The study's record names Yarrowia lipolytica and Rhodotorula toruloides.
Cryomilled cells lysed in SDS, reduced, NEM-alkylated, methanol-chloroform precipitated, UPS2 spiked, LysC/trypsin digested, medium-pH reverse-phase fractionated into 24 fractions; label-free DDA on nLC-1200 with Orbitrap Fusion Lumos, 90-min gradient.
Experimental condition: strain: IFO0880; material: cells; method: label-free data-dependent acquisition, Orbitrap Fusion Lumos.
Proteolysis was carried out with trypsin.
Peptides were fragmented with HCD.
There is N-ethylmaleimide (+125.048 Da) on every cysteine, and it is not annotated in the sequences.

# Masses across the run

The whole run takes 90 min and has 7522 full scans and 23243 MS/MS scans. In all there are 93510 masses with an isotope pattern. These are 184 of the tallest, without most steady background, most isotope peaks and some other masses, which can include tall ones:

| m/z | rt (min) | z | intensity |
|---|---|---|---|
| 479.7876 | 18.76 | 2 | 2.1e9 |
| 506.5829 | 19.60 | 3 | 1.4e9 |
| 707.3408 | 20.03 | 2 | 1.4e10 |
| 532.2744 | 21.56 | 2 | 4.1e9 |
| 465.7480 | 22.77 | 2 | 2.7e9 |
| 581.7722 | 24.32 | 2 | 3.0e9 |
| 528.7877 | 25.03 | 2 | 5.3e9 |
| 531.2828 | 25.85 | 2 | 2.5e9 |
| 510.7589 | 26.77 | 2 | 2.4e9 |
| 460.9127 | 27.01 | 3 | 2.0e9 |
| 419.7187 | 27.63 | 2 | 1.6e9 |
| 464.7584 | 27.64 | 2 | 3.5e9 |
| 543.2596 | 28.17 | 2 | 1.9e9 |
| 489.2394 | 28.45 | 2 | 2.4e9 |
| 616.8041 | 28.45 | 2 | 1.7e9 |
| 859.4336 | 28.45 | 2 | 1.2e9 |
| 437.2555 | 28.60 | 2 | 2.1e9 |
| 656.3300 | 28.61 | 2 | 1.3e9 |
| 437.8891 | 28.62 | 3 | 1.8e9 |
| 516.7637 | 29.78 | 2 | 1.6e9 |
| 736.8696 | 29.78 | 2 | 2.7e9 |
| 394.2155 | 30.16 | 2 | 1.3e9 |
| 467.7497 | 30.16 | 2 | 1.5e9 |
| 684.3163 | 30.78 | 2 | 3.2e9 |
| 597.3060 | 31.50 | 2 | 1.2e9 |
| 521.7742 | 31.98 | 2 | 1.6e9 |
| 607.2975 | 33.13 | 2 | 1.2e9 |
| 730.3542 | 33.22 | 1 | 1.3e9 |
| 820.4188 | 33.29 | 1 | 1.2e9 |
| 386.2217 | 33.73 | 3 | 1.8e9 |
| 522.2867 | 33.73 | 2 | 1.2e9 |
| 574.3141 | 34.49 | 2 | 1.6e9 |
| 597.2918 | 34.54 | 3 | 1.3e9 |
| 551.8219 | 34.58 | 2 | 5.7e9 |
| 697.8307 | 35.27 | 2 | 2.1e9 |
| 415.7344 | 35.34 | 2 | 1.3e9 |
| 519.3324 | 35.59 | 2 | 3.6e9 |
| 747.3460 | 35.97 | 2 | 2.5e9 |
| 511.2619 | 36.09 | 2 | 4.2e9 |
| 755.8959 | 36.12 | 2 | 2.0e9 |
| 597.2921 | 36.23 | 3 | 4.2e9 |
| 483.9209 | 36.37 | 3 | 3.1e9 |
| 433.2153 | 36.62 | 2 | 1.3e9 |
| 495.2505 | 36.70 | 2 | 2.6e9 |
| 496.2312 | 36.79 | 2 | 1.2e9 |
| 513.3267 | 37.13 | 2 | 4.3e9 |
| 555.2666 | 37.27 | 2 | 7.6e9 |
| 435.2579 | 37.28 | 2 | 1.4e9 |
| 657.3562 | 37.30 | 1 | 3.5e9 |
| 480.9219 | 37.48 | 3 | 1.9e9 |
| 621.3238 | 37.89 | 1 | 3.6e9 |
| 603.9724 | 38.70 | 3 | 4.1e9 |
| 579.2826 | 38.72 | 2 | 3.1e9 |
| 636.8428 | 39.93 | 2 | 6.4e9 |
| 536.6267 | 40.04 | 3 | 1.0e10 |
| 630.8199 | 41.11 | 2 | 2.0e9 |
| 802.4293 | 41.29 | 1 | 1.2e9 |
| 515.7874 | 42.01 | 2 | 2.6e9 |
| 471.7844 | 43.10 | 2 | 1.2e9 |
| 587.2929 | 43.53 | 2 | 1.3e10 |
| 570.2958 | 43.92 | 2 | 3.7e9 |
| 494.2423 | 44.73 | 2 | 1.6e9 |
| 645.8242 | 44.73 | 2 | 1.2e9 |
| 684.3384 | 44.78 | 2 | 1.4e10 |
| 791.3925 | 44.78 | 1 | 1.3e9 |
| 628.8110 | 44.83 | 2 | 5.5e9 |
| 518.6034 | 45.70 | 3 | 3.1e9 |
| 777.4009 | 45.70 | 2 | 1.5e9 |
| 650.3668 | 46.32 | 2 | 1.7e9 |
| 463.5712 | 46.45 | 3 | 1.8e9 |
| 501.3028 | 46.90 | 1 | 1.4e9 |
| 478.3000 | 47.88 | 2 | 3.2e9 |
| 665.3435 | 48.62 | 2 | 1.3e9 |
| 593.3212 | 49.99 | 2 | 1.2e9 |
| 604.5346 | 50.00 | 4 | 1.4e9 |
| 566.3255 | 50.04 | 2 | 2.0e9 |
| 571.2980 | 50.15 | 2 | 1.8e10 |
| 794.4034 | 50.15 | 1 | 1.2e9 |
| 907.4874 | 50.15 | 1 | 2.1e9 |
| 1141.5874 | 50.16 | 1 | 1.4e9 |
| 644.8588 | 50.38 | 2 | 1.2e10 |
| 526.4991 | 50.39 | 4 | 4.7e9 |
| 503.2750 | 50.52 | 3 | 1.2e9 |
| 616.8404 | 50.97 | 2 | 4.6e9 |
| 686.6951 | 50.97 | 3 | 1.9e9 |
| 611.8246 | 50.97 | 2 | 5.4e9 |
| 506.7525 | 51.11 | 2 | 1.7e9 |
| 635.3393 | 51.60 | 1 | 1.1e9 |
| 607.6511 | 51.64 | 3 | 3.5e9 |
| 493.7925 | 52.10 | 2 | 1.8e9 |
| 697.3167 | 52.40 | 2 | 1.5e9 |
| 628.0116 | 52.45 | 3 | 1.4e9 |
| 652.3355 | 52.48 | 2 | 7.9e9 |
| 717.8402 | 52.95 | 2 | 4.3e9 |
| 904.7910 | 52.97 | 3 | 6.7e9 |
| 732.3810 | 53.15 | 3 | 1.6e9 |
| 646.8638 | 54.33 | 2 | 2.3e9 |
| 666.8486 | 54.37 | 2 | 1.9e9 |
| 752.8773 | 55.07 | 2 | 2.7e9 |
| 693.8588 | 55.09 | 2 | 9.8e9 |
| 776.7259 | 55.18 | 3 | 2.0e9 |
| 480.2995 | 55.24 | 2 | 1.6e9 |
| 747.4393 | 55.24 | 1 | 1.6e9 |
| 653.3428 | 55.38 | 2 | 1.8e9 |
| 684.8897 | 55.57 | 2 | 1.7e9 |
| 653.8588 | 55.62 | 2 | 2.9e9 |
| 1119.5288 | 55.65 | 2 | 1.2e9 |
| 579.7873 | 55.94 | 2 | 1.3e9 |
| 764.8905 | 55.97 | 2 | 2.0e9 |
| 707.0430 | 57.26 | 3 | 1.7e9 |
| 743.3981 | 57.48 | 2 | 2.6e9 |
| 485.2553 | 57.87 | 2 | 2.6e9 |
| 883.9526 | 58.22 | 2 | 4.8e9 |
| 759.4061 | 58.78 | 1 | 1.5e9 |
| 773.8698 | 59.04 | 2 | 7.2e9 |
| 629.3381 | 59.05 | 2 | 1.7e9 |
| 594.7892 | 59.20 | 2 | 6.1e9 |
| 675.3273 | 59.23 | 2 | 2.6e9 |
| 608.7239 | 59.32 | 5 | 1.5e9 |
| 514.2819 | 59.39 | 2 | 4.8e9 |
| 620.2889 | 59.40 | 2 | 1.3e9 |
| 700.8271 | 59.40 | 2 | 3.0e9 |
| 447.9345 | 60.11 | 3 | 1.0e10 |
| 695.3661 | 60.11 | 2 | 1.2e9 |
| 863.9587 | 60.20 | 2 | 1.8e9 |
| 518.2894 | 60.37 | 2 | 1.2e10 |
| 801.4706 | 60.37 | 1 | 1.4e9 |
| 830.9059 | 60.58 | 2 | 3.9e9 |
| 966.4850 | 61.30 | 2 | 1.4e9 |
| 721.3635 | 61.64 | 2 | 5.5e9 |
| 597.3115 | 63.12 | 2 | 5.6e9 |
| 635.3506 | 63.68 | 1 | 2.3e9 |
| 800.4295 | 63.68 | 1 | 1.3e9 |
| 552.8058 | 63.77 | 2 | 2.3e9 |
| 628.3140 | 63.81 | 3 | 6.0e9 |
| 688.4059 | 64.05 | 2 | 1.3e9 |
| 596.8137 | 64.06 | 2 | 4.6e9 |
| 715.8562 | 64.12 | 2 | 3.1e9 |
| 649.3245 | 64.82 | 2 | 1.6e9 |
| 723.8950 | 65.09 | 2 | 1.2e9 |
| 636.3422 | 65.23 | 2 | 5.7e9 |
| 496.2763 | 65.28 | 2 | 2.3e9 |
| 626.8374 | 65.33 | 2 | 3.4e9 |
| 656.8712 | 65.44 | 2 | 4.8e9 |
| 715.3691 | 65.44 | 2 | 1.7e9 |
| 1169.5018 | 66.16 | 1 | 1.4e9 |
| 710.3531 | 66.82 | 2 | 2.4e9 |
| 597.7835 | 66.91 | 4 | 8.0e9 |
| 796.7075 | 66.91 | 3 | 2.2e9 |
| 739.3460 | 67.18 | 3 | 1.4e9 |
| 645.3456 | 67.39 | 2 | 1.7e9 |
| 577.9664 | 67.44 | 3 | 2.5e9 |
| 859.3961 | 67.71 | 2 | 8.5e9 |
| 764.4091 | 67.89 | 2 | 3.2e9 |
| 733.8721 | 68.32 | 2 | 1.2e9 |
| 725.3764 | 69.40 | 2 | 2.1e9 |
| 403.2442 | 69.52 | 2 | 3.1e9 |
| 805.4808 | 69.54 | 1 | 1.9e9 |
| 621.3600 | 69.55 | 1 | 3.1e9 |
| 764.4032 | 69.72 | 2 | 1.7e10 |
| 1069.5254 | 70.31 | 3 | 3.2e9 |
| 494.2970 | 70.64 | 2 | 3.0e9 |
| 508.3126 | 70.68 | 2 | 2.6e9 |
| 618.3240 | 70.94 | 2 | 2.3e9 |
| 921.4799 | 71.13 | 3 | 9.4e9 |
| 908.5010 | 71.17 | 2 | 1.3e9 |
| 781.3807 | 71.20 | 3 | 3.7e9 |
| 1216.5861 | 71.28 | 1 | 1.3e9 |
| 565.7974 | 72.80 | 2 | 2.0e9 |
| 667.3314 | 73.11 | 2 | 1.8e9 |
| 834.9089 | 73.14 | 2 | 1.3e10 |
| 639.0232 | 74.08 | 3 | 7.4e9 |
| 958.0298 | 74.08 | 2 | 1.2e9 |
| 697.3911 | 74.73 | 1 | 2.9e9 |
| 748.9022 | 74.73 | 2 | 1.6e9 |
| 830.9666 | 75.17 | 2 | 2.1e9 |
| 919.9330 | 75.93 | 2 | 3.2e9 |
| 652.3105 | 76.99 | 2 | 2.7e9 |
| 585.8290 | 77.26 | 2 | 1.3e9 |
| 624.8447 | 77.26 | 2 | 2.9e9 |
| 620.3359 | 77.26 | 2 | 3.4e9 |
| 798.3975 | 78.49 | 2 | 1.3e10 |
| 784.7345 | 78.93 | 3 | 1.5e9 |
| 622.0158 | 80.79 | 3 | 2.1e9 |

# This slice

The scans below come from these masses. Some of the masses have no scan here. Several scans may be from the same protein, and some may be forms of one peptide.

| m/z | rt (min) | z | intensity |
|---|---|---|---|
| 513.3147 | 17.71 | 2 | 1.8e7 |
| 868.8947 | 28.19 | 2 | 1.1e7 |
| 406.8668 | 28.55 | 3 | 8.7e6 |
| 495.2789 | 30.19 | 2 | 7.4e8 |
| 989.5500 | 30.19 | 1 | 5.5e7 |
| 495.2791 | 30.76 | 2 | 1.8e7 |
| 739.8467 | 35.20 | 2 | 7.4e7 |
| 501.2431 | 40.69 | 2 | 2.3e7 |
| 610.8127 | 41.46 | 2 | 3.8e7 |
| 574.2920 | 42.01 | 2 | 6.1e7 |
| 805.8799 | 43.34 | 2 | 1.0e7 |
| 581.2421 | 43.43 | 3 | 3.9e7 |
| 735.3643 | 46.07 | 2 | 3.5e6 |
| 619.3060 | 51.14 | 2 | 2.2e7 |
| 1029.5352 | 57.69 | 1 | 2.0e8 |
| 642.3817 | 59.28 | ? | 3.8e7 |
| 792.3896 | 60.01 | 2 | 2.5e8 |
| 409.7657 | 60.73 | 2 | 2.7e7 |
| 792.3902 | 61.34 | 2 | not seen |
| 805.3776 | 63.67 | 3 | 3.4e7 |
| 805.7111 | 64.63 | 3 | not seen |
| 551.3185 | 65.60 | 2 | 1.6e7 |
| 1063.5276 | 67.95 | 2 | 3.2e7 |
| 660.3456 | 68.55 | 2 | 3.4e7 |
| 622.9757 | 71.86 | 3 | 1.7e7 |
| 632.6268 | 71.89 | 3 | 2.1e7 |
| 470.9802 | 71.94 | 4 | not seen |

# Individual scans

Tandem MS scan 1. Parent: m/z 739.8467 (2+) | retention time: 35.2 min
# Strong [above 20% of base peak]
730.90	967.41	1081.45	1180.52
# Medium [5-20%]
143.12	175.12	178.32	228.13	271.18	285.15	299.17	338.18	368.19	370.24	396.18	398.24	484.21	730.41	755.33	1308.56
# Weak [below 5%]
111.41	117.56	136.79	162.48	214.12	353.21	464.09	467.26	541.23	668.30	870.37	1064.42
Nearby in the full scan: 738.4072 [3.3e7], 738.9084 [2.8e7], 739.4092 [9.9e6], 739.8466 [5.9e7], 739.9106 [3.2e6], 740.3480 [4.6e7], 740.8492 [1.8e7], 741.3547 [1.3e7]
Interpreted peaks: 175.12 [y1], 338.18 [y2], 668.30 [y5], 755.33 [y6], 870.37 [y7], 967.41 [y8], 484.21 [y8(2+)], 1081.45 [y9], 541.23 [y9(2+)], 1180.52 [y10], 1308.56 [y12], 228.13 [b3], 299.17 [b4], 398.24 [b5], 1064.42 [y9-NH3], 143.12 [a2], 271.18 [a4], 370.24 [a5], 214.12 [int. VN], 285.15 [int. AVN]
Proposed sequence: GIGAVNPDSSNEYR
Confidence: 0.99
Next best: none close

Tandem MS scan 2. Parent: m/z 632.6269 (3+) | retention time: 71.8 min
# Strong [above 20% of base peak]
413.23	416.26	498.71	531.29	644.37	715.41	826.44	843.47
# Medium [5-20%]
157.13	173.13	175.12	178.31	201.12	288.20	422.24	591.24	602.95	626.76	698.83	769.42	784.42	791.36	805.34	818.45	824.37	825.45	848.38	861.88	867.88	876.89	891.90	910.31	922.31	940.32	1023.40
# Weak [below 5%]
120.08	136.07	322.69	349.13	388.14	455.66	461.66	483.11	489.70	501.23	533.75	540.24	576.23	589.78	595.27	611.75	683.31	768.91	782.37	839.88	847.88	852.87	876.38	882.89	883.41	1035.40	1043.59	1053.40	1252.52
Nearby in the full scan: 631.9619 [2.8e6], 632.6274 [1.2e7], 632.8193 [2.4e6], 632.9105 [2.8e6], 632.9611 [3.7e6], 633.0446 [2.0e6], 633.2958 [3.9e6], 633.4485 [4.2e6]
Interpreted peaks: 175.12 [y1], 288.20 [y2], 416.26 [y3], 531.29 [y4], 644.37 [y5], 322.69 [y5(2+)], 715.41 [y6], 843.47 [y7], 422.24 [y7(2+)], 1043.59 [y9], 848.38 [y15(2+)], 891.90 [y16(2+)], 201.12 [b2], 501.23 [b5], 940.32 [b9], 1053.40 [b10], 825.45 [y7-H2O], 826.44 [y7-NH3], 413.23 [y7-H2O(2+)], 882.89 [y16-H2O(2+)], 540.24 [b6-H2O], 922.31 [b9-H2O], 1035.40 [b10-H2O], 173.13 [a2], 388.14 [int. SDNA]
Proposed sequence: ISDNAGIESIQALDQIR + an iron(III) ion in place of three protons (+52.911 Da) (site open)
Confidence: 0.90
Next best: none close

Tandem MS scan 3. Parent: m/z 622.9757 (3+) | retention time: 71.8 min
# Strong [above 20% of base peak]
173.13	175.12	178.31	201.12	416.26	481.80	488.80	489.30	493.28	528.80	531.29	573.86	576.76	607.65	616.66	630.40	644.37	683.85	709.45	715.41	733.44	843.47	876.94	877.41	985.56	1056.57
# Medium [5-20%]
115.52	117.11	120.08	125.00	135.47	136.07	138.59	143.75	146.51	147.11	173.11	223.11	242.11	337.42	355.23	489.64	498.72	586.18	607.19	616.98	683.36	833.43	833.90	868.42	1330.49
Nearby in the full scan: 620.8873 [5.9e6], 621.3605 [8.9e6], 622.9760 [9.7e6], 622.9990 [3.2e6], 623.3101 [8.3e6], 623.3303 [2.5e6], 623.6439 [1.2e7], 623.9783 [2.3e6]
Relative to scan 2, the neutral mass is about 28.95 Da lighter. Shared peaks include that scan's b2, y1, y3, y4, y5, y6 and y7. Shifted by that mass, divided by the ion's charge: that scan's y15(2+) to 833.90, y16(2+) to 877.41.
Interpreted peaks: 175.12 [y1], 416.26 [y3], 531.29 [y4], 644.37 [y5], 715.41 [y6], 843.47 [y7], 683.85 [y12(2+)], 833.90 [y15(2+)], 877.41 [y16(2+)], 201.12 [b2], 868.42 [y16-H2O(2+)], 173.13 [a2]
Proposed sequence: ISDNAGIESIQALDQIR plus an aluminium ion in place of three protons (+23.958 Da), site not determined
Confidence: 0.90
Next best: none close

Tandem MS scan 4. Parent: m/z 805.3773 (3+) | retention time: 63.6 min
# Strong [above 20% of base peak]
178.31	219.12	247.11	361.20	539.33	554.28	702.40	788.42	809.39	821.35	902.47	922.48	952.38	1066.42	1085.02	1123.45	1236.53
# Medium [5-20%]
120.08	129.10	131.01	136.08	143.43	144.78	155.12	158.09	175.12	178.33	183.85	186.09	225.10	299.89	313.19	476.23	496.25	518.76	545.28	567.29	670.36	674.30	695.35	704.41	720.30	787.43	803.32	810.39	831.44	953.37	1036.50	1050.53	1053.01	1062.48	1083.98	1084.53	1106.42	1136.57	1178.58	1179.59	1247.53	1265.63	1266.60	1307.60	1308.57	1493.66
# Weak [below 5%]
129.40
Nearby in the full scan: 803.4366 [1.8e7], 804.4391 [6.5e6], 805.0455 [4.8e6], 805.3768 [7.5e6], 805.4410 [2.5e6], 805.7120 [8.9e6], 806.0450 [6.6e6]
Interpreted peaks: 175.12 [y1], 361.20 [y2], 476.23 [y3], 720.30 [y5], 821.35 [y6], 952.38 [y7], 1066.42 [y8], 1123.45 [y9], 1236.53 [y10], 225.10 [b2], 496.25 [b5], 567.29 [b6], 695.35 [b7], 809.39 [b9], 922.48 [b10], 1036.50 [b11], 518.76 [b11(2+)], 554.28 [b12(2+)], 1178.58 [b13], 158.09 [y1-NH3], 1106.42 [y9-NH3], 545.28 [b12-H2O(2+)], 186.09 [int. QG], 313.19 [int. AALG], 1179.59 [b13 iso1]
Proposed sequence: SHTVAAQGGINAALGNMTEDDWR
Confidence: 0.99
Next best: none close

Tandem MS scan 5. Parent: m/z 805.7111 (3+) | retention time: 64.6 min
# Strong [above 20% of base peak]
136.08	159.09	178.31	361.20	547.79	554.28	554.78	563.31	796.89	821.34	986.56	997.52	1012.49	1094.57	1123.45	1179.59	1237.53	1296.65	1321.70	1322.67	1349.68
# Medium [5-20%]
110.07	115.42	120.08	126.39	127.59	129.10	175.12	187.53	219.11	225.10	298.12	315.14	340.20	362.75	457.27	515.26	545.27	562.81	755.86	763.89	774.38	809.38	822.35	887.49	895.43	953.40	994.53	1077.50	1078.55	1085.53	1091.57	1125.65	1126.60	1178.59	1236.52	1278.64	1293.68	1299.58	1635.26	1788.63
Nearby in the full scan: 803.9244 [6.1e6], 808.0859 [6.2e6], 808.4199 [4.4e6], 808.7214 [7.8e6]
Interpreted peaks: 175.12 [y1], 361.20 [y2], 821.34 [y6], 1123.45 [y9], 1236.52 [y10], 225.10 [b2], 809.38 [b9], 554.28 [b12(2+)], 1178.59 [b13], 545.27 [b12-H2O(2+)], 110.07 [H immonium], 159.09 [W immonium], 554.78 [b12(2+) iso1], 1179.59 [b13 iso1], 1237.53 [y10 iso1]
Proposed sequence: SHTVAAQGGINAALGNMTEDDWR at M+1
Confidence: 0.90
Next best: none close

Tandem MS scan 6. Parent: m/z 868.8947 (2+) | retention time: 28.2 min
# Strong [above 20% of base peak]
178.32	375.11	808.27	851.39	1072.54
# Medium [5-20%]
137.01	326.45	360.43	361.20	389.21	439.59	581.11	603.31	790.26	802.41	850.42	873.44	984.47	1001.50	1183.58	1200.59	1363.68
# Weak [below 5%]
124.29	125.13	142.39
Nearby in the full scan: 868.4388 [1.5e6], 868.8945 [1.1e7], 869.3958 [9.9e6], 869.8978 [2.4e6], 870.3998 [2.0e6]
Interpreted peaks: 389.21 [y3], 603.31 [y5], 802.41 [y7], 873.44 [y8], 1001.50 [y9], 1072.54 [y10], 1200.59 [y11], 1363.68 [y12], 984.47 [y9-NH3], 1183.58 [y11-NH3]
Proposed sequence: GNDSYQAQAAQDVQNK
Confidence: 0.99
Next best: none close

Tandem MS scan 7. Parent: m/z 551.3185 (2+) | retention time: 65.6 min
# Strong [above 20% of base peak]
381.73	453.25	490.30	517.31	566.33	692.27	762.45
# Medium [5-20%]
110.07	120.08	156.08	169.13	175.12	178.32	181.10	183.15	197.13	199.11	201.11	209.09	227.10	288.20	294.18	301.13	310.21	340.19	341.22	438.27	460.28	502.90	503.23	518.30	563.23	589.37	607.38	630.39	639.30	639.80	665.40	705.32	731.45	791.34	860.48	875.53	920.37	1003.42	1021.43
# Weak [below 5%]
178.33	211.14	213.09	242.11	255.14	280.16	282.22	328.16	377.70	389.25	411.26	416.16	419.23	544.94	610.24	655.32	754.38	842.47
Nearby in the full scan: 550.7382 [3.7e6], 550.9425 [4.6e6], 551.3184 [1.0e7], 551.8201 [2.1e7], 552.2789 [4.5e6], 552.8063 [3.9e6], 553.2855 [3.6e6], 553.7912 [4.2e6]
Interpreted peaks: 156.08 [y1], 255.14 [y2], 453.25 [y4], 566.33 [y5], 665.40 [y6], 762.45 [y7], 381.73 [y7(2+)], 875.53 [y8], 438.27 [y8(2+)], 227.10 [b2], 340.19 [b3], 209.09 [b2-H2O], 419.23 [b4-H2O], 199.11 [a2], 169.13 [int. PV-CO], 183.15 [int. PI-CO], 197.13 [int. PV], 211.14 [int. PI], 310.21 [int. IPV], 411.26 [int. VLPT], 607.38 [int. PVLPTV], 110.07 [H immonium]
Proposed sequence: EPIPVLPTVH
Confidence: 0.99
Next best: none close

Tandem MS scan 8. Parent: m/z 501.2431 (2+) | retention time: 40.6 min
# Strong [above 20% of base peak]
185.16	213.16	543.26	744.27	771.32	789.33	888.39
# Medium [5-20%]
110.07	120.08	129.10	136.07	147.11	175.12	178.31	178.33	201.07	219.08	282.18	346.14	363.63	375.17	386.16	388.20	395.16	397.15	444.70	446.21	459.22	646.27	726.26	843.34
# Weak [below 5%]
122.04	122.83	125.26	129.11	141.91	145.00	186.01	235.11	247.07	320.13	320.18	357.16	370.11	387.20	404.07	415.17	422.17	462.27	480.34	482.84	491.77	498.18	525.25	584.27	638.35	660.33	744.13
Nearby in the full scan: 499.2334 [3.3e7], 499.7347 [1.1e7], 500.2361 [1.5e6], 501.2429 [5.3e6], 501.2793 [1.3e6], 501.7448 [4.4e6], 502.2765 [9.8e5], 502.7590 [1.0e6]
Interpreted peaks: no ion series assigned
Proposed sequence: no confident match

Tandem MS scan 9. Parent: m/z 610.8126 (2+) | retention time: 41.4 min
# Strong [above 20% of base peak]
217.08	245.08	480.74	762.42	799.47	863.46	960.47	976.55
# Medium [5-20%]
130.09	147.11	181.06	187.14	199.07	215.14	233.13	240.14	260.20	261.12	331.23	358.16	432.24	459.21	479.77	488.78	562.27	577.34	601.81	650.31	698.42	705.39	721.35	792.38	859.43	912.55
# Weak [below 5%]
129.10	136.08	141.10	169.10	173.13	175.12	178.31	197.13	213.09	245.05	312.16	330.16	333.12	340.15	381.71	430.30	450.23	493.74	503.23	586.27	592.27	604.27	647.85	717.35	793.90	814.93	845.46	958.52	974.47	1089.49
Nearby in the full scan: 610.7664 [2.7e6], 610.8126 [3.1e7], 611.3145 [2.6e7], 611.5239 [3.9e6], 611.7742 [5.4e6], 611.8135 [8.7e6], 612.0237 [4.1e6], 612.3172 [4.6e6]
Interpreted peaks: 147.11 [y1], 260.20 [y2], 331.23 [y3], 430.30 [y4], 577.34 [y5], 705.39 [y6], 762.42 [y7], 381.71 [y7(2+)], 863.46 [y8], 432.24 [y8(2+)], 976.55 [y9], 488.78 [y9(2+)], 245.08 [b2], 358.16 [b3], 459.21 [b4], 129.10 [y1-H2O], 130.09 [y1-NH3], 698.42 [y7-CH4SO], 799.47 [y8-CH4SO], 845.46 [y8-H2O], 912.55 [y9-CH4SO], 479.77 [y9-H2O(2+)], 340.15 [b3-H2O], 217.08 [a2], 330.16 [a3], 601.81 [prec-H2O(2+)], 187.14 [int. LT-CO], 197.13 [int. LT-H2O], 215.14 [int. LT], 333.12 [int. GQM(ox)]
Proposed sequence: DELTGQM(ox)VAIK
Confidence: 0.99
Next best: none close

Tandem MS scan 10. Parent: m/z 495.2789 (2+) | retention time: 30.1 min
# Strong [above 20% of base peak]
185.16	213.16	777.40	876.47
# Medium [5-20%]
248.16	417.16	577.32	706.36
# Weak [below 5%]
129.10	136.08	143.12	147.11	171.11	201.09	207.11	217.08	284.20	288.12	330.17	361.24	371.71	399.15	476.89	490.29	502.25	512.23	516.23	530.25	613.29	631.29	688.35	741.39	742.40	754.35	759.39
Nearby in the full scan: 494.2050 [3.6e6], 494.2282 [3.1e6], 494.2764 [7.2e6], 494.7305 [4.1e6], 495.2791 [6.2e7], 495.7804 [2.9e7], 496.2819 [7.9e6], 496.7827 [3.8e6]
Interpreted peaks: 147.11 [y1], 248.16 [y2], 361.24 [y3], 490.29 [y4], 577.32 [y5], 706.36 [y6], 777.40 [y7], 876.47 [y8], 213.16 [b2], 284.20 [b3], 742.40 [b7], 129.10 [y1-H2O], 688.35 [y6-H2O], 759.39 [y7-H2O], 185.16 [a2], 143.12 [int. VA-CO], 171.11 [int. VA], 201.09 [int. AE], 217.08 [int. ES], 288.12 [int. AES], 330.17 [int. SEI], 417.16 [int. AESE]
Proposed sequence: IVAESEITK
Confidence: 0.99
Next best: none close

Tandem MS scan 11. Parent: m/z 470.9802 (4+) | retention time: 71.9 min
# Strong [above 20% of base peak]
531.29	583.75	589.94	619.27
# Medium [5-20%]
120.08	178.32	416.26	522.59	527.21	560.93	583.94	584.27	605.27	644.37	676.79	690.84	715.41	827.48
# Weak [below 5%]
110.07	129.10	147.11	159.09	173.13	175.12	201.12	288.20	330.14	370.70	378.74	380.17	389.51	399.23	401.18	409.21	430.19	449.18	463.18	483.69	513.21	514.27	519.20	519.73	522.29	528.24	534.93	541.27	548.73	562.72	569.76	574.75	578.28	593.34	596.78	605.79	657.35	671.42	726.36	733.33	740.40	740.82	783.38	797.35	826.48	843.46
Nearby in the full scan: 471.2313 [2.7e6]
Relative to scan 3, this peptide measures about 13.99 Da heavier. The peaks in common include scan 3's b2, y1, y3, y4, y5, y6 and y7. Shifted by that mass, divided by the ion's charge: scan 3's y12(2+) to 690.84.
Interpreted peaks: 175.12 [y1], 288.20 [y2], 416.26 [y3], 531.29 [y4], 644.37 [y5], 715.41 [y6], 843.46 [y7], 522.29 [y9(2+)], 605.79 [y10(2+)], 690.84 [y12(2+)], 726.36 [y13(2+)], 783.38 [y14(2+)], 201.12 [b2], 430.19 [b4], 399.23 [y3-NH3], 514.27 [y4-NH3], 596.78 [y10-H2O(2+)], 173.13 [a2]
Proposed sequence: ISDNAGIESIQALDQIR + a calcium ion in place of two protons (+37.947 Da) (site open)
Confidence: 0.90
Next best: none close

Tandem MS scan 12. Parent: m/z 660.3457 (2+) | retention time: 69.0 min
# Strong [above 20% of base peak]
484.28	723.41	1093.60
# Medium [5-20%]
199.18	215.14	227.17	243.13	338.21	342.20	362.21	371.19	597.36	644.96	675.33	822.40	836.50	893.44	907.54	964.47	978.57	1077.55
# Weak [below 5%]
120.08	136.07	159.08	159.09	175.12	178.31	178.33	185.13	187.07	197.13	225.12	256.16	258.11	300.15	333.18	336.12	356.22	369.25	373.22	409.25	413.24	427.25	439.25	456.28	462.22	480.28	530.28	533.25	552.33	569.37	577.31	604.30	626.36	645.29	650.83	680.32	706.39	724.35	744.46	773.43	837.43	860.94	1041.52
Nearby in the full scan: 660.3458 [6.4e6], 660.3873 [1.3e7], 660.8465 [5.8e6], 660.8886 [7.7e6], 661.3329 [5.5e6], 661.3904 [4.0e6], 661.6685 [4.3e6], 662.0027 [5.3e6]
Interpreted peaks: 333.18 [y3], 462.22 [y4], 533.25 [y5], 604.30 [y6], 675.33 [y7], 822.40 [y8], 893.44 [y9], 964.47 [y10], 1077.55 [y11], 243.13 [b2], 356.22 [b3], 427.25 [b4], 530.28 [y11-H2O(2+)], 225.12 [b2-H2O], 338.21 [b3-H2O], 409.25 [b4-H2O], 480.28 [b5-H2O], 215.14 [a2], 256.16 [int. LAA], 369.25 [int. LLAA], 120.08 [F immonium]
Proposed sequence: ELLAAFAAAEADK
Confidence: 0.99
Next best: none close
Probably mixed in: ILDAALPPLGPSR, charge 2, m/z 660.39; its peaks: 175.12 [y1], 227.17 [b2], 342.20 [b3], 413.24 [b4], 484.28 [b5], 597.36 [b6], 626.36 [y6], 723.41 [y7], 836.50 [y8], 907.54 [y9], 978.57 [y10], 1093.60 [y11]

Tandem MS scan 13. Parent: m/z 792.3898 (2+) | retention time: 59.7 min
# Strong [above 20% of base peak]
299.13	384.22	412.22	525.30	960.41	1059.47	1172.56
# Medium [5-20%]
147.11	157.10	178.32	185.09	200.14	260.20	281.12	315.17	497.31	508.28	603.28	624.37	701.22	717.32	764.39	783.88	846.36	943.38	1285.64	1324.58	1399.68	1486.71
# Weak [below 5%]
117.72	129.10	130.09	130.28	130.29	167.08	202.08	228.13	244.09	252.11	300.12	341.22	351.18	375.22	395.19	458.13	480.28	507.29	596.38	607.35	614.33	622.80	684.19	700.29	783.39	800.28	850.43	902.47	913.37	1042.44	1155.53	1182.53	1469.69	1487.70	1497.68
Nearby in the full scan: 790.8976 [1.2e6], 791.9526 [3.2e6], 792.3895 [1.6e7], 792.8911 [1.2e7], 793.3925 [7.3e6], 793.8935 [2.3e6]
Interpreted peaks: 147.11 [y1], 260.20 [y2], 375.22 [y3], 603.28 [y4], 717.32 [y5], 846.36 [y6], 960.41 [y7], 1059.47 [y8], 1172.56 [y9], 1285.64 [y10], 1399.68 [y11], 1486.71 [y12], 185.09 [b2], 299.13 [b3], 412.22 [b4], 525.30 [b5], 624.37 [b6], 1324.58 [b11], 129.10 [y1-H2O], 130.09 [y1-NH3], 700.29 [y5-NH3], 943.38 [y7-NH3], 1042.44 [y8-NH3], 1155.53 [y9-NH3], 1469.69 [y12-NH3], 167.08 [b2-H2O], 281.12 [b3-H2O], 395.19 [b4-NH3], 507.29 [b5-H2O], 508.28 [b5-NH3], 607.35 [b6-NH3], 850.43 [b8-NH3], 157.10 [a2], 384.22 [a4], 497.31 [a5], 596.38 [a6], 783.39 [prec-H2O(2+)], 783.88 [prec-NH3(2+)], 200.14 [int. NI-CO], 202.08 [int. SN], 228.13 [int. NI], 244.09 [int. NE], 315.17 [int. SNI], 341.22 [int. NIL], 458.13 [int. NCD]
Proposed sequence: PSNILVNENCDLK
Confidence: 0.99
Next best: none close

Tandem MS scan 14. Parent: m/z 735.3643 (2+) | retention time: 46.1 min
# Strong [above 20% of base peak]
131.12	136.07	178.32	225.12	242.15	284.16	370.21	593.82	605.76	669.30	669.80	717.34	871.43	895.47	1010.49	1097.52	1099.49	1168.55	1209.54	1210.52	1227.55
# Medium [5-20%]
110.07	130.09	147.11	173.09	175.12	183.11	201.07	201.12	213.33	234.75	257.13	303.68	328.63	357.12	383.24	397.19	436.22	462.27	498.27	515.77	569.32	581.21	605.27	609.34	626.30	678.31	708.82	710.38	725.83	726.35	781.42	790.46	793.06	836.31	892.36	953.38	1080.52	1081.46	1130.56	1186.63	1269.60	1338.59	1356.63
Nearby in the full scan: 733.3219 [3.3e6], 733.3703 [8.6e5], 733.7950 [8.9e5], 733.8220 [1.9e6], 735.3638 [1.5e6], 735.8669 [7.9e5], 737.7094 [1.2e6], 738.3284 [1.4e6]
Interpreted peaks: 175.12 [y1], 462.27 [y4], 609.34 [y5], 710.38 [y6], 781.42 [y7], 895.47 [y8], 1010.49 [y9], 1097.52 [y10], 1168.55 [y11], 1269.60 [y12], 1356.63 [y13], 201.12 [b2], 626.30 [y12-H2O(2+)], 183.11 [b2-H2O], 284.16 [b3-H2O], 726.35 [prec-H2O(2+)]
Proposed sequence: LSTASDNATFLSSR
Confidence: 0.99
Next best: none close

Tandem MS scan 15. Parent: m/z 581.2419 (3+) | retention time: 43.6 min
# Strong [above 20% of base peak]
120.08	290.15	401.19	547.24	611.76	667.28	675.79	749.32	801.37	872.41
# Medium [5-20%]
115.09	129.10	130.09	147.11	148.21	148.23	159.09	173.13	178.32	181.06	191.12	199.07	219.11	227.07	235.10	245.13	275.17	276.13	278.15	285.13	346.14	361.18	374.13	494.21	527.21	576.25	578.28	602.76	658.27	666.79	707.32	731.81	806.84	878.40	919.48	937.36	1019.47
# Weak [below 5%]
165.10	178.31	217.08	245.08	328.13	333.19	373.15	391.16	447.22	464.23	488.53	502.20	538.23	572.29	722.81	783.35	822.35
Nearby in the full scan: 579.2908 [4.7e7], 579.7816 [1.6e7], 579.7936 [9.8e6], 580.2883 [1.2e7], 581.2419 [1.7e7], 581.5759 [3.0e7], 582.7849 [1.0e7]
Interpreted peaks: 147.11 [y1], 278.15 [y2], 464.23 [y3], 578.28 [y4], 707.32 [y5], 822.35 [y6], 937.36 [y7], 547.24 [y8(2+)], 611.76 [y9(2+)], 675.79 [y10(2+)], 749.32 [y11(2+)], 806.84 [y12(2+)], 245.08 [b2], 129.10 [y1-H2O], 130.09 [y1-NH3], 538.23 [y8-H2O(2+)], 602.76 [y9-H2O(2+)], 666.79 [y10-H2O(2+)], 667.28 [y10-NH3(2+)], 227.07 [b2-H2O], 374.13 [b3-H2O], 502.20 [b4-H2O], 217.08 [a2], 276.13 [int. FQ], 391.16 [int. DFQ], 120.08 [F immonium], 159.09 [W immonium]
Proposed sequence: EDFQERDDENWMK
Confidence: 0.99
Next best: none close

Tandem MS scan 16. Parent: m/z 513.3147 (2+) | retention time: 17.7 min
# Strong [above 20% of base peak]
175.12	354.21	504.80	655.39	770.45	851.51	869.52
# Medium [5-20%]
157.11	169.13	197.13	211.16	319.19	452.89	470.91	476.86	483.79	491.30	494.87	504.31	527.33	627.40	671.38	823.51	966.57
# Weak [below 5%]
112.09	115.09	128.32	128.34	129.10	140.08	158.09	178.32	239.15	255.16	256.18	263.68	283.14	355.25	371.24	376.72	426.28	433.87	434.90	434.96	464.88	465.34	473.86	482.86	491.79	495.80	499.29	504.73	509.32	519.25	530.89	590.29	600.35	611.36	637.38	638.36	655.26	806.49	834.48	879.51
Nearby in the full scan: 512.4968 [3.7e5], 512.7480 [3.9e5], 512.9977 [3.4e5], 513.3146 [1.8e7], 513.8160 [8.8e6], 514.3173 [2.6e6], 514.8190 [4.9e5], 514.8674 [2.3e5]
Interpreted peaks: 175.12 [y1], 371.24 [y3], 600.35 [y5], 671.38 [y6], 770.45 [y7], 869.52 [y8], 256.18 [b2], 355.25 [b3], 426.28 [b4], 527.33 [b5], 655.39 [b6], 376.72 [b7(2+)], 851.51 [b8], 157.11 [y1-H2O], 158.09 [y1-NH3], 354.21 [y3-NH3], 239.15 [b2-NH3], 509.32 [b5-H2O], 255.16 [b5-H2O(2+)], 637.38 [b6-H2O], 638.36 [b6-NH3], 319.19 [b6-H2O(2+)], 834.48 [b8-NH3], 627.40 [a6], 823.51 [a8], 504.31 [prec-H2O(2+)], 504.80 [prec-NH3(2+)], 169.13 [int. PV-CO], 197.13 [int. PV], 112.09 [R-NH3 immonium]
Proposed sequence: RVVATQPVR
Confidence: 0.99
Next best: none close

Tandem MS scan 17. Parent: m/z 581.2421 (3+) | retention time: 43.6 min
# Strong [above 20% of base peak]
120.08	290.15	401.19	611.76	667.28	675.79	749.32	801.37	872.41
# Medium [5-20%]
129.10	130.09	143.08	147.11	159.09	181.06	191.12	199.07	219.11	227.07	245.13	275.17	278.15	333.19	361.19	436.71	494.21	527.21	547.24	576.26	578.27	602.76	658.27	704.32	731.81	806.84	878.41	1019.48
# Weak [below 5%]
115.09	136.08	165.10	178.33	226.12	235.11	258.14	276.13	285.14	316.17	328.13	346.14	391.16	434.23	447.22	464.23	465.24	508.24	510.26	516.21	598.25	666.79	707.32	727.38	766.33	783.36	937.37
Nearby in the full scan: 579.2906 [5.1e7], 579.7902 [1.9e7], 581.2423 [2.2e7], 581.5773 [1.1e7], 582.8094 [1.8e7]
Same precursor as scan 15 and at about the same time. Shared peaks include scan 15's y4, y5, y7, y8(2+), y9(2+), y10(2+), y11(2+) and y12(2+).
Interpreted peaks: 147.11 [y1], 278.15 [y2], 464.23 [y3], 578.27 [y4], 707.32 [y5], 937.37 [y7], 547.24 [y8(2+)], 611.76 [y9(2+)], 675.79 [y10(2+)], 749.32 [y11(2+)], 806.84 [y12(2+)], 129.10 [y1-H2O], 130.09 [y1-NH3], 602.76 [y9-H2O(2+)], 666.79 [y10-H2O(2+)], 667.28 [y10-NH3(2+)], 227.07 [b2-H2O], 276.13 [int. FQ], 391.16 [int. DFQ], 516.21 [int. ERDD], 120.08 [F immonium], 159.09 [W immonium]
Proposed sequence: EDFQERDDENWMK
Confidence: 0.99
Next best: none close

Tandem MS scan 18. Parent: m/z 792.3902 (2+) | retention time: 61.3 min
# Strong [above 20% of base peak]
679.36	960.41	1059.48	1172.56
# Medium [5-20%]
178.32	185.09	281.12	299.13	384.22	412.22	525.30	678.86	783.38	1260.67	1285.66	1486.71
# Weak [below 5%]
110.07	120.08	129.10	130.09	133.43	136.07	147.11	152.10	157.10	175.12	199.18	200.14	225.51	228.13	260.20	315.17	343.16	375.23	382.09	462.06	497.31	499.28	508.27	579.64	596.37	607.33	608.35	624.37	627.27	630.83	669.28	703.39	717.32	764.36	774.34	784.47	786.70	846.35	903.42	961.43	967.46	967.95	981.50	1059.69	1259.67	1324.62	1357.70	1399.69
The same precursor as scan 13, but 2 min later. The peaks in common include scan 13's y5, y6, y7, y8, y9, y10, y11 and y12.
Interpreted peaks: 147.11 [y1], 260.20 [y2], 375.23 [y3], 717.32 [y5], 846.35 [y6], 960.41 [y7], 1059.48 [y8], 1172.56 [y9], 1285.66 [y10], 1399.69 [y11], 1486.71 [y12], 185.09 [b2], 299.13 [b3], 412.22 [b4], 525.30 [b5], 624.37 [b6], 981.50 [b9], 129.10 [y1-H2O], 130.09 [y1-NH3], 281.12 [b3-H2O], 508.27 [b5-NH3], 607.33 [b6-NH3], 157.10 [a2], 384.22 [a4], 497.31 [a5], 596.37 [a6], 783.38 [prec-H2O(2+)], 200.14 [int. NI-CO], 228.13 [int. NI], 315.17 [int. SNI], 343.16 [int. VNE]
Proposed sequence: PSNILVNENCDLK
Confidence: 0.99
Next best: none close

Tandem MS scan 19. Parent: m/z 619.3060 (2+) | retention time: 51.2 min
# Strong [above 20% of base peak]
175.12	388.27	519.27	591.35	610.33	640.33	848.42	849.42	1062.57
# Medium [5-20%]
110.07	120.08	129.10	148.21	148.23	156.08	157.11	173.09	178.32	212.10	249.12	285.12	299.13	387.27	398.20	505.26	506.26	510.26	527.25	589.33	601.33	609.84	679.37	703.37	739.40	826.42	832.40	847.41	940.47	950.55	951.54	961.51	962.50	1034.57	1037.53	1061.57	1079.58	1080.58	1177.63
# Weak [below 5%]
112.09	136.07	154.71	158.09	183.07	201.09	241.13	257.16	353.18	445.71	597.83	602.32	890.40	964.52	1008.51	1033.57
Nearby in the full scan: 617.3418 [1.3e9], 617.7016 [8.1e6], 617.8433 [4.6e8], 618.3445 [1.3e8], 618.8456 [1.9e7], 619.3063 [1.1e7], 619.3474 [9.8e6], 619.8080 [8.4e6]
Interpreted peaks: 156.08 [y1], 285.12 [y2], 398.20 [y3], 527.25 [y4], 640.33 [y5], 739.40 [y6], 826.42 [y7], 940.47 [y8], 1037.53 [y9], 519.27 [y9(2+)], 201.09 [b2], 510.26 [y9-H2O(2+)], 183.07 [b2-H2O], 173.09 [a2], 299.13 [int. PNS], 110.07 [H immonium]
Proposed sequence: EAPNSVLELEH
Confidence: 0.99
Next best: none close

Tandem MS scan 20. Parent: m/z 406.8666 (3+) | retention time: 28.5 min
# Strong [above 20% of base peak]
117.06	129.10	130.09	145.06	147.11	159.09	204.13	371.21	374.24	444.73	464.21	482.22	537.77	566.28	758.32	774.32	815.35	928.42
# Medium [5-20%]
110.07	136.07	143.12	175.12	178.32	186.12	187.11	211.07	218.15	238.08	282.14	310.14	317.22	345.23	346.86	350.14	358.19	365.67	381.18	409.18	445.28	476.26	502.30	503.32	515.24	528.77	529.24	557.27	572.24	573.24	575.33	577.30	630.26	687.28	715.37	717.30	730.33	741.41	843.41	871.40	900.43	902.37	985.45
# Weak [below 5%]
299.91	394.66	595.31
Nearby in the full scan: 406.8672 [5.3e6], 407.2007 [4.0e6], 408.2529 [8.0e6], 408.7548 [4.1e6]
Interpreted peaks: 147.11 [y1], 204.13 [y2], 317.22 [y3], 374.24 [y4], 445.28 [y5], 502.30 [y6], 444.73 [y9(2+)], 537.77 [y10(2+)], 566.28 [y11(2+)], 145.06 [b2], 717.30 [b6], 774.32 [b7], 902.37 [b9], 129.10 [y1-H2O], 130.09 [y1-NH3], 186.12 [y2-H2O], 187.11 [y2-NH3], 528.77 [y10-H2O(2+)], 557.27 [y11-H2O(2+)], 350.14 [b6-H2O(2+)], 117.06 [a2], 515.24 [int. GWRD], 573.24 [int. WRDD], 159.09 [W immonium]
Proposed sequence: SGWRDDGAGLGK
Confidence: 0.99
Next best: none close

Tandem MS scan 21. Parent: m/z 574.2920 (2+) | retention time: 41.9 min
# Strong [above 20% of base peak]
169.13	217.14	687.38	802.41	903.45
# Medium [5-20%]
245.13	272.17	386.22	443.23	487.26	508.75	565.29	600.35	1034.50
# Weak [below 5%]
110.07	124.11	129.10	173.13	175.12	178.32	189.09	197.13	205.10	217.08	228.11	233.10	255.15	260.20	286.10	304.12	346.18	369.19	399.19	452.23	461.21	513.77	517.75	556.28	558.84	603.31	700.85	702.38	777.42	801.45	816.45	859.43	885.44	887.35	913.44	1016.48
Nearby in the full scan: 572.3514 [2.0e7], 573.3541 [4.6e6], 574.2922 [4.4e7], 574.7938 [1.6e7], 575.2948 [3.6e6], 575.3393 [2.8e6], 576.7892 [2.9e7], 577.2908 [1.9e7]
Interpreted peaks: 175.12 [y1], 272.17 [y2], 386.22 [y3], 487.26 [y4], 600.35 [y5], 687.38 [y6], 802.41 [y7], 903.45 [y8], 452.23 [y8(2+)], 1034.50 [y9], 517.75 [y9(2+)], 245.13 [b2], 346.18 [b3], 461.21 [b4], 255.15 [y2-NH3], 369.19 [y3-NH3], 885.44 [y8-H2O], 443.23 [y8-H2O(2+)], 1016.48 [y9-H2O], 508.75 [y9-H2O(2+)], 217.14 [a2], 565.29 [prec-H2O(2+)], 189.09 [int. TD-CO], 205.10 [int. MT-CO], 217.08 [int. TD], 233.10 [int. MT], 286.10 [int. TDS-H2O], 304.12 [int. TDS]
Proposed sequence: LMTDSLTNPR
Confidence: 0.99
Next best: none close

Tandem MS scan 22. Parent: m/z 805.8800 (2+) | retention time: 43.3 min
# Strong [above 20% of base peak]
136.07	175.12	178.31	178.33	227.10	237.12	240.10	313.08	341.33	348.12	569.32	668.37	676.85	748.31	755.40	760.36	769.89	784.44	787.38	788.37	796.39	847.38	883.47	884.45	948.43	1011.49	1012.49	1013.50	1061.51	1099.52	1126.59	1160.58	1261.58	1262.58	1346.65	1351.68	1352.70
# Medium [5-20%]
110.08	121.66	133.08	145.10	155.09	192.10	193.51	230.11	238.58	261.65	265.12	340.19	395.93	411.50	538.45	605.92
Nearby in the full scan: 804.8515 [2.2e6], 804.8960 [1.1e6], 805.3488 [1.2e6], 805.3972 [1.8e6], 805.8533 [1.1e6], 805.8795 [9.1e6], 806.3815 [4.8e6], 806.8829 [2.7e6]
Interpreted peaks: 748.31 [y7], 847.38 [y8], 948.43 [y9], 1061.51 [y10], 1160.58 [y11], 1346.65 [y13], 265.12 [b2], 237.12 [a2], 136.07 [Y immonium]
Proposed sequence: YTGEVLTVGENGEDK
Confidence: 0.90
Next best: none close
Probably mixed in: QEPELEQSPAPIDR, charge 2, m/z 804.90; its peaks: 175.12 [y1], 668.37 [y6], 755.40 [y7], 883.47 [y8], 1351.68 [y12]

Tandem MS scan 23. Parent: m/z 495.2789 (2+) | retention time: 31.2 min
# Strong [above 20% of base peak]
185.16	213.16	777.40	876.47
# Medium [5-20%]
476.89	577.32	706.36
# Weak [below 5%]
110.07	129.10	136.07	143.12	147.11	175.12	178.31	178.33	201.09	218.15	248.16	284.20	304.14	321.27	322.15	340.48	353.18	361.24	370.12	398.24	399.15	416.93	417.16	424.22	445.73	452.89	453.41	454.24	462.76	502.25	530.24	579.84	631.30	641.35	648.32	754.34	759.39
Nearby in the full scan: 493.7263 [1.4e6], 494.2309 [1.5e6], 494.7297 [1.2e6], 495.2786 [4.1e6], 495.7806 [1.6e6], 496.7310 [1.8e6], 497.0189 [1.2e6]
The same precursor as scan 10. The peaks in common include that scan's b3, y1, y2, y3, y5, y6, y7 and y8.
Interpreted peaks: 147.11 [y1], 248.16 [y2], 361.24 [y3], 577.32 [y5], 706.36 [y6], 777.40 [y7], 876.47 [y8], 213.16 [b2], 284.20 [b3], 129.10 [y1-H2O], 759.39 [y7-H2O], 185.16 [a2], 201.09 [int. AE], 417.16 [int. AESE]
Proposed sequence: IVAESEITK
Confidence: 0.99
Next best: none close

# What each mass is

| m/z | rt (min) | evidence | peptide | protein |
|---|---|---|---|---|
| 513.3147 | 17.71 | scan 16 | RVVATQPVR | Succinate dehydrogenase [ubiquinone] flavoprotein subunit, mitochondrial (A0A2T0A2W7) |
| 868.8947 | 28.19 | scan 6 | GNDSYQAQAAQDVQNK | Phosphoglycerate mutase family protein (A0A2T0A1F5) |
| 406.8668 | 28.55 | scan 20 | SGWRDDGAGLGK | RHTO0S16e04258g1_1 (A0A061BE28) |
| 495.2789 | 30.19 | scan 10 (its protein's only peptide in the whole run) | IVAESEITK | Protein mago nashi (A0A0K3CM30) (rests on one peptide) |
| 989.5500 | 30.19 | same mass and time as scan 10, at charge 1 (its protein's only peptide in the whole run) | IVAESEITK | Protein mago nashi (A0A0K3CM30) (rests on one peptide) |
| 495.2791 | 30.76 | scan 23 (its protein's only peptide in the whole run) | IVAESEITK | Protein mago nashi (A0A0K3CM30) (rests on one peptide) |
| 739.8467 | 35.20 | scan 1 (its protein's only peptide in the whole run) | GIGAVNPDSSNEYR | tRNA (guanine(37)-N1)-methyltransferase (A0A0K3CK22) (rests on one peptide) |
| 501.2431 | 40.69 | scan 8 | no label | - |
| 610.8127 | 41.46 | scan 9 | DELTGQM(ox)VAIK | Mitogen-activated protein kinase (A0A061BG05) |
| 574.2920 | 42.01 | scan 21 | LMTDSLTNPR | RHTO0S16e04258g1_1 (A0A061BE28) |
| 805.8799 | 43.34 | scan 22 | YTGEVLTVGENGEDK | Succinate dehydrogenase [ubiquinone] flavoprotein subunit, mitochondrial (A0A2T0A2W7) |
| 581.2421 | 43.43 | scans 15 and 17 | EDFQERDDENWMK | Succinate dehydrogenase [ubiquinone] flavoprotein subunit, mitochondrial (A0A2T0A2W7) |
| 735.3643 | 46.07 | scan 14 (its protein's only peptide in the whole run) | LSTASDNATFLSSR | Arginine methyl transferase (A0A0K3CK60) (rests on one peptide) |
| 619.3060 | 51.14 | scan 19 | EAPNSVLELEH | Succinate dehydrogenase [ubiquinone] flavoprotein subunit, mitochondrial (A0A2T0A2W7) |
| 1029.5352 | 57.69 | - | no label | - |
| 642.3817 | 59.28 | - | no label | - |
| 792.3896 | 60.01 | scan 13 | PSNILVNENCDLK | Mitogen-activated protein kinase (A0A061BG05) |
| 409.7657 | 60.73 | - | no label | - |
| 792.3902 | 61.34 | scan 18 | PSNILVNENCDLK | Mitogen-activated protein kinase (A0A061BG05) |
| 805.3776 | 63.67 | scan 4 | SHTVAAQGGINAALGNMTEDDWR | Succinate dehydrogenase [ubiquinone] flavoprotein subunit, mitochondrial (A0A2T0A2W7) |
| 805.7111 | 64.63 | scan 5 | SHTVAAQGGINAALGNMTEDDWR at M+1 | Succinate dehydrogenase [ubiquinone] flavoprotein subunit, mitochondrial (A0A2T0A2W7) |
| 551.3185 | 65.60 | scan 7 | EPIPVLPTVH | Succinate dehydrogenase [ubiquinone] flavoprotein subunit, mitochondrial (A0A2T0A2W7) |
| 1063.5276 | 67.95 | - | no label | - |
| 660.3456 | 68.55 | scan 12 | ELLAAFAAAEADK | Phosphoglycerate mutase family protein (A0A2T0A1F5) |
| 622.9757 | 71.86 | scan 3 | ISDNAGIESIQALDQIR and an aluminium ion in place of three protons (+23.958 Da), position not fixed by the fragments | Succinate dehydrogenase [ubiquinone] flavoprotein subunit, mitochondrial (A0A2T0A2W7) |
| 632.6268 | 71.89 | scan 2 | ISDNAGIESIQALDQIR and an iron(III) ion in place of three protons (+52.911 Da), position not fixed by the fragments | Succinate dehydrogenase [ubiquinone] flavoprotein subunit, mitochondrial (A0A2T0A2W7) |
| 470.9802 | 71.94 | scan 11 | ISDNAGIESIQALDQIR with a calcium ion in place of two protons (+37.947 Da) (unlocalised) | Succinate dehydrogenase [ubiquinone] flavoprotein subunit, mitochondrial (A0A2T0A2W7) |

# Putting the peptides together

- Scans 2, 3, 4, 5, 7, 11, 15, 16, 17, 19 and 22: 7 peptides of Succinate dehydrogenase [ubiquinone] flavoprotein subunit, mitochondrial (AAT19DRAFT_16281, A0A2T0A2W7). These scans cover residues 26-34, 87-109, 134-144, 387-396, 406-420, 474-490 and 585-597 of its 717 residues.
- Scans 6 and 12: 2 peptides of Phosphoglycerate mutase family protein (AAT19DRAFT_9949, A0A2T0A1F5). These scans cover residues 6-21 and 61-73 of its 105 residues.
- Scans 9, 13 and 18: 2 peptides of Mitogen-activated protein kinase (AAT19DRAFT_10580, A0A061BG05). These scans cover residues 39-49 and 144-156 of its 357 residues.
- Scans 20 and 21: 2 peptides of RHTO0S16e04258g1_1 (RHTO0S_16e04258g, A0A061BE28). These scans cover residues 158-169 and 303-312 of its 370 residues.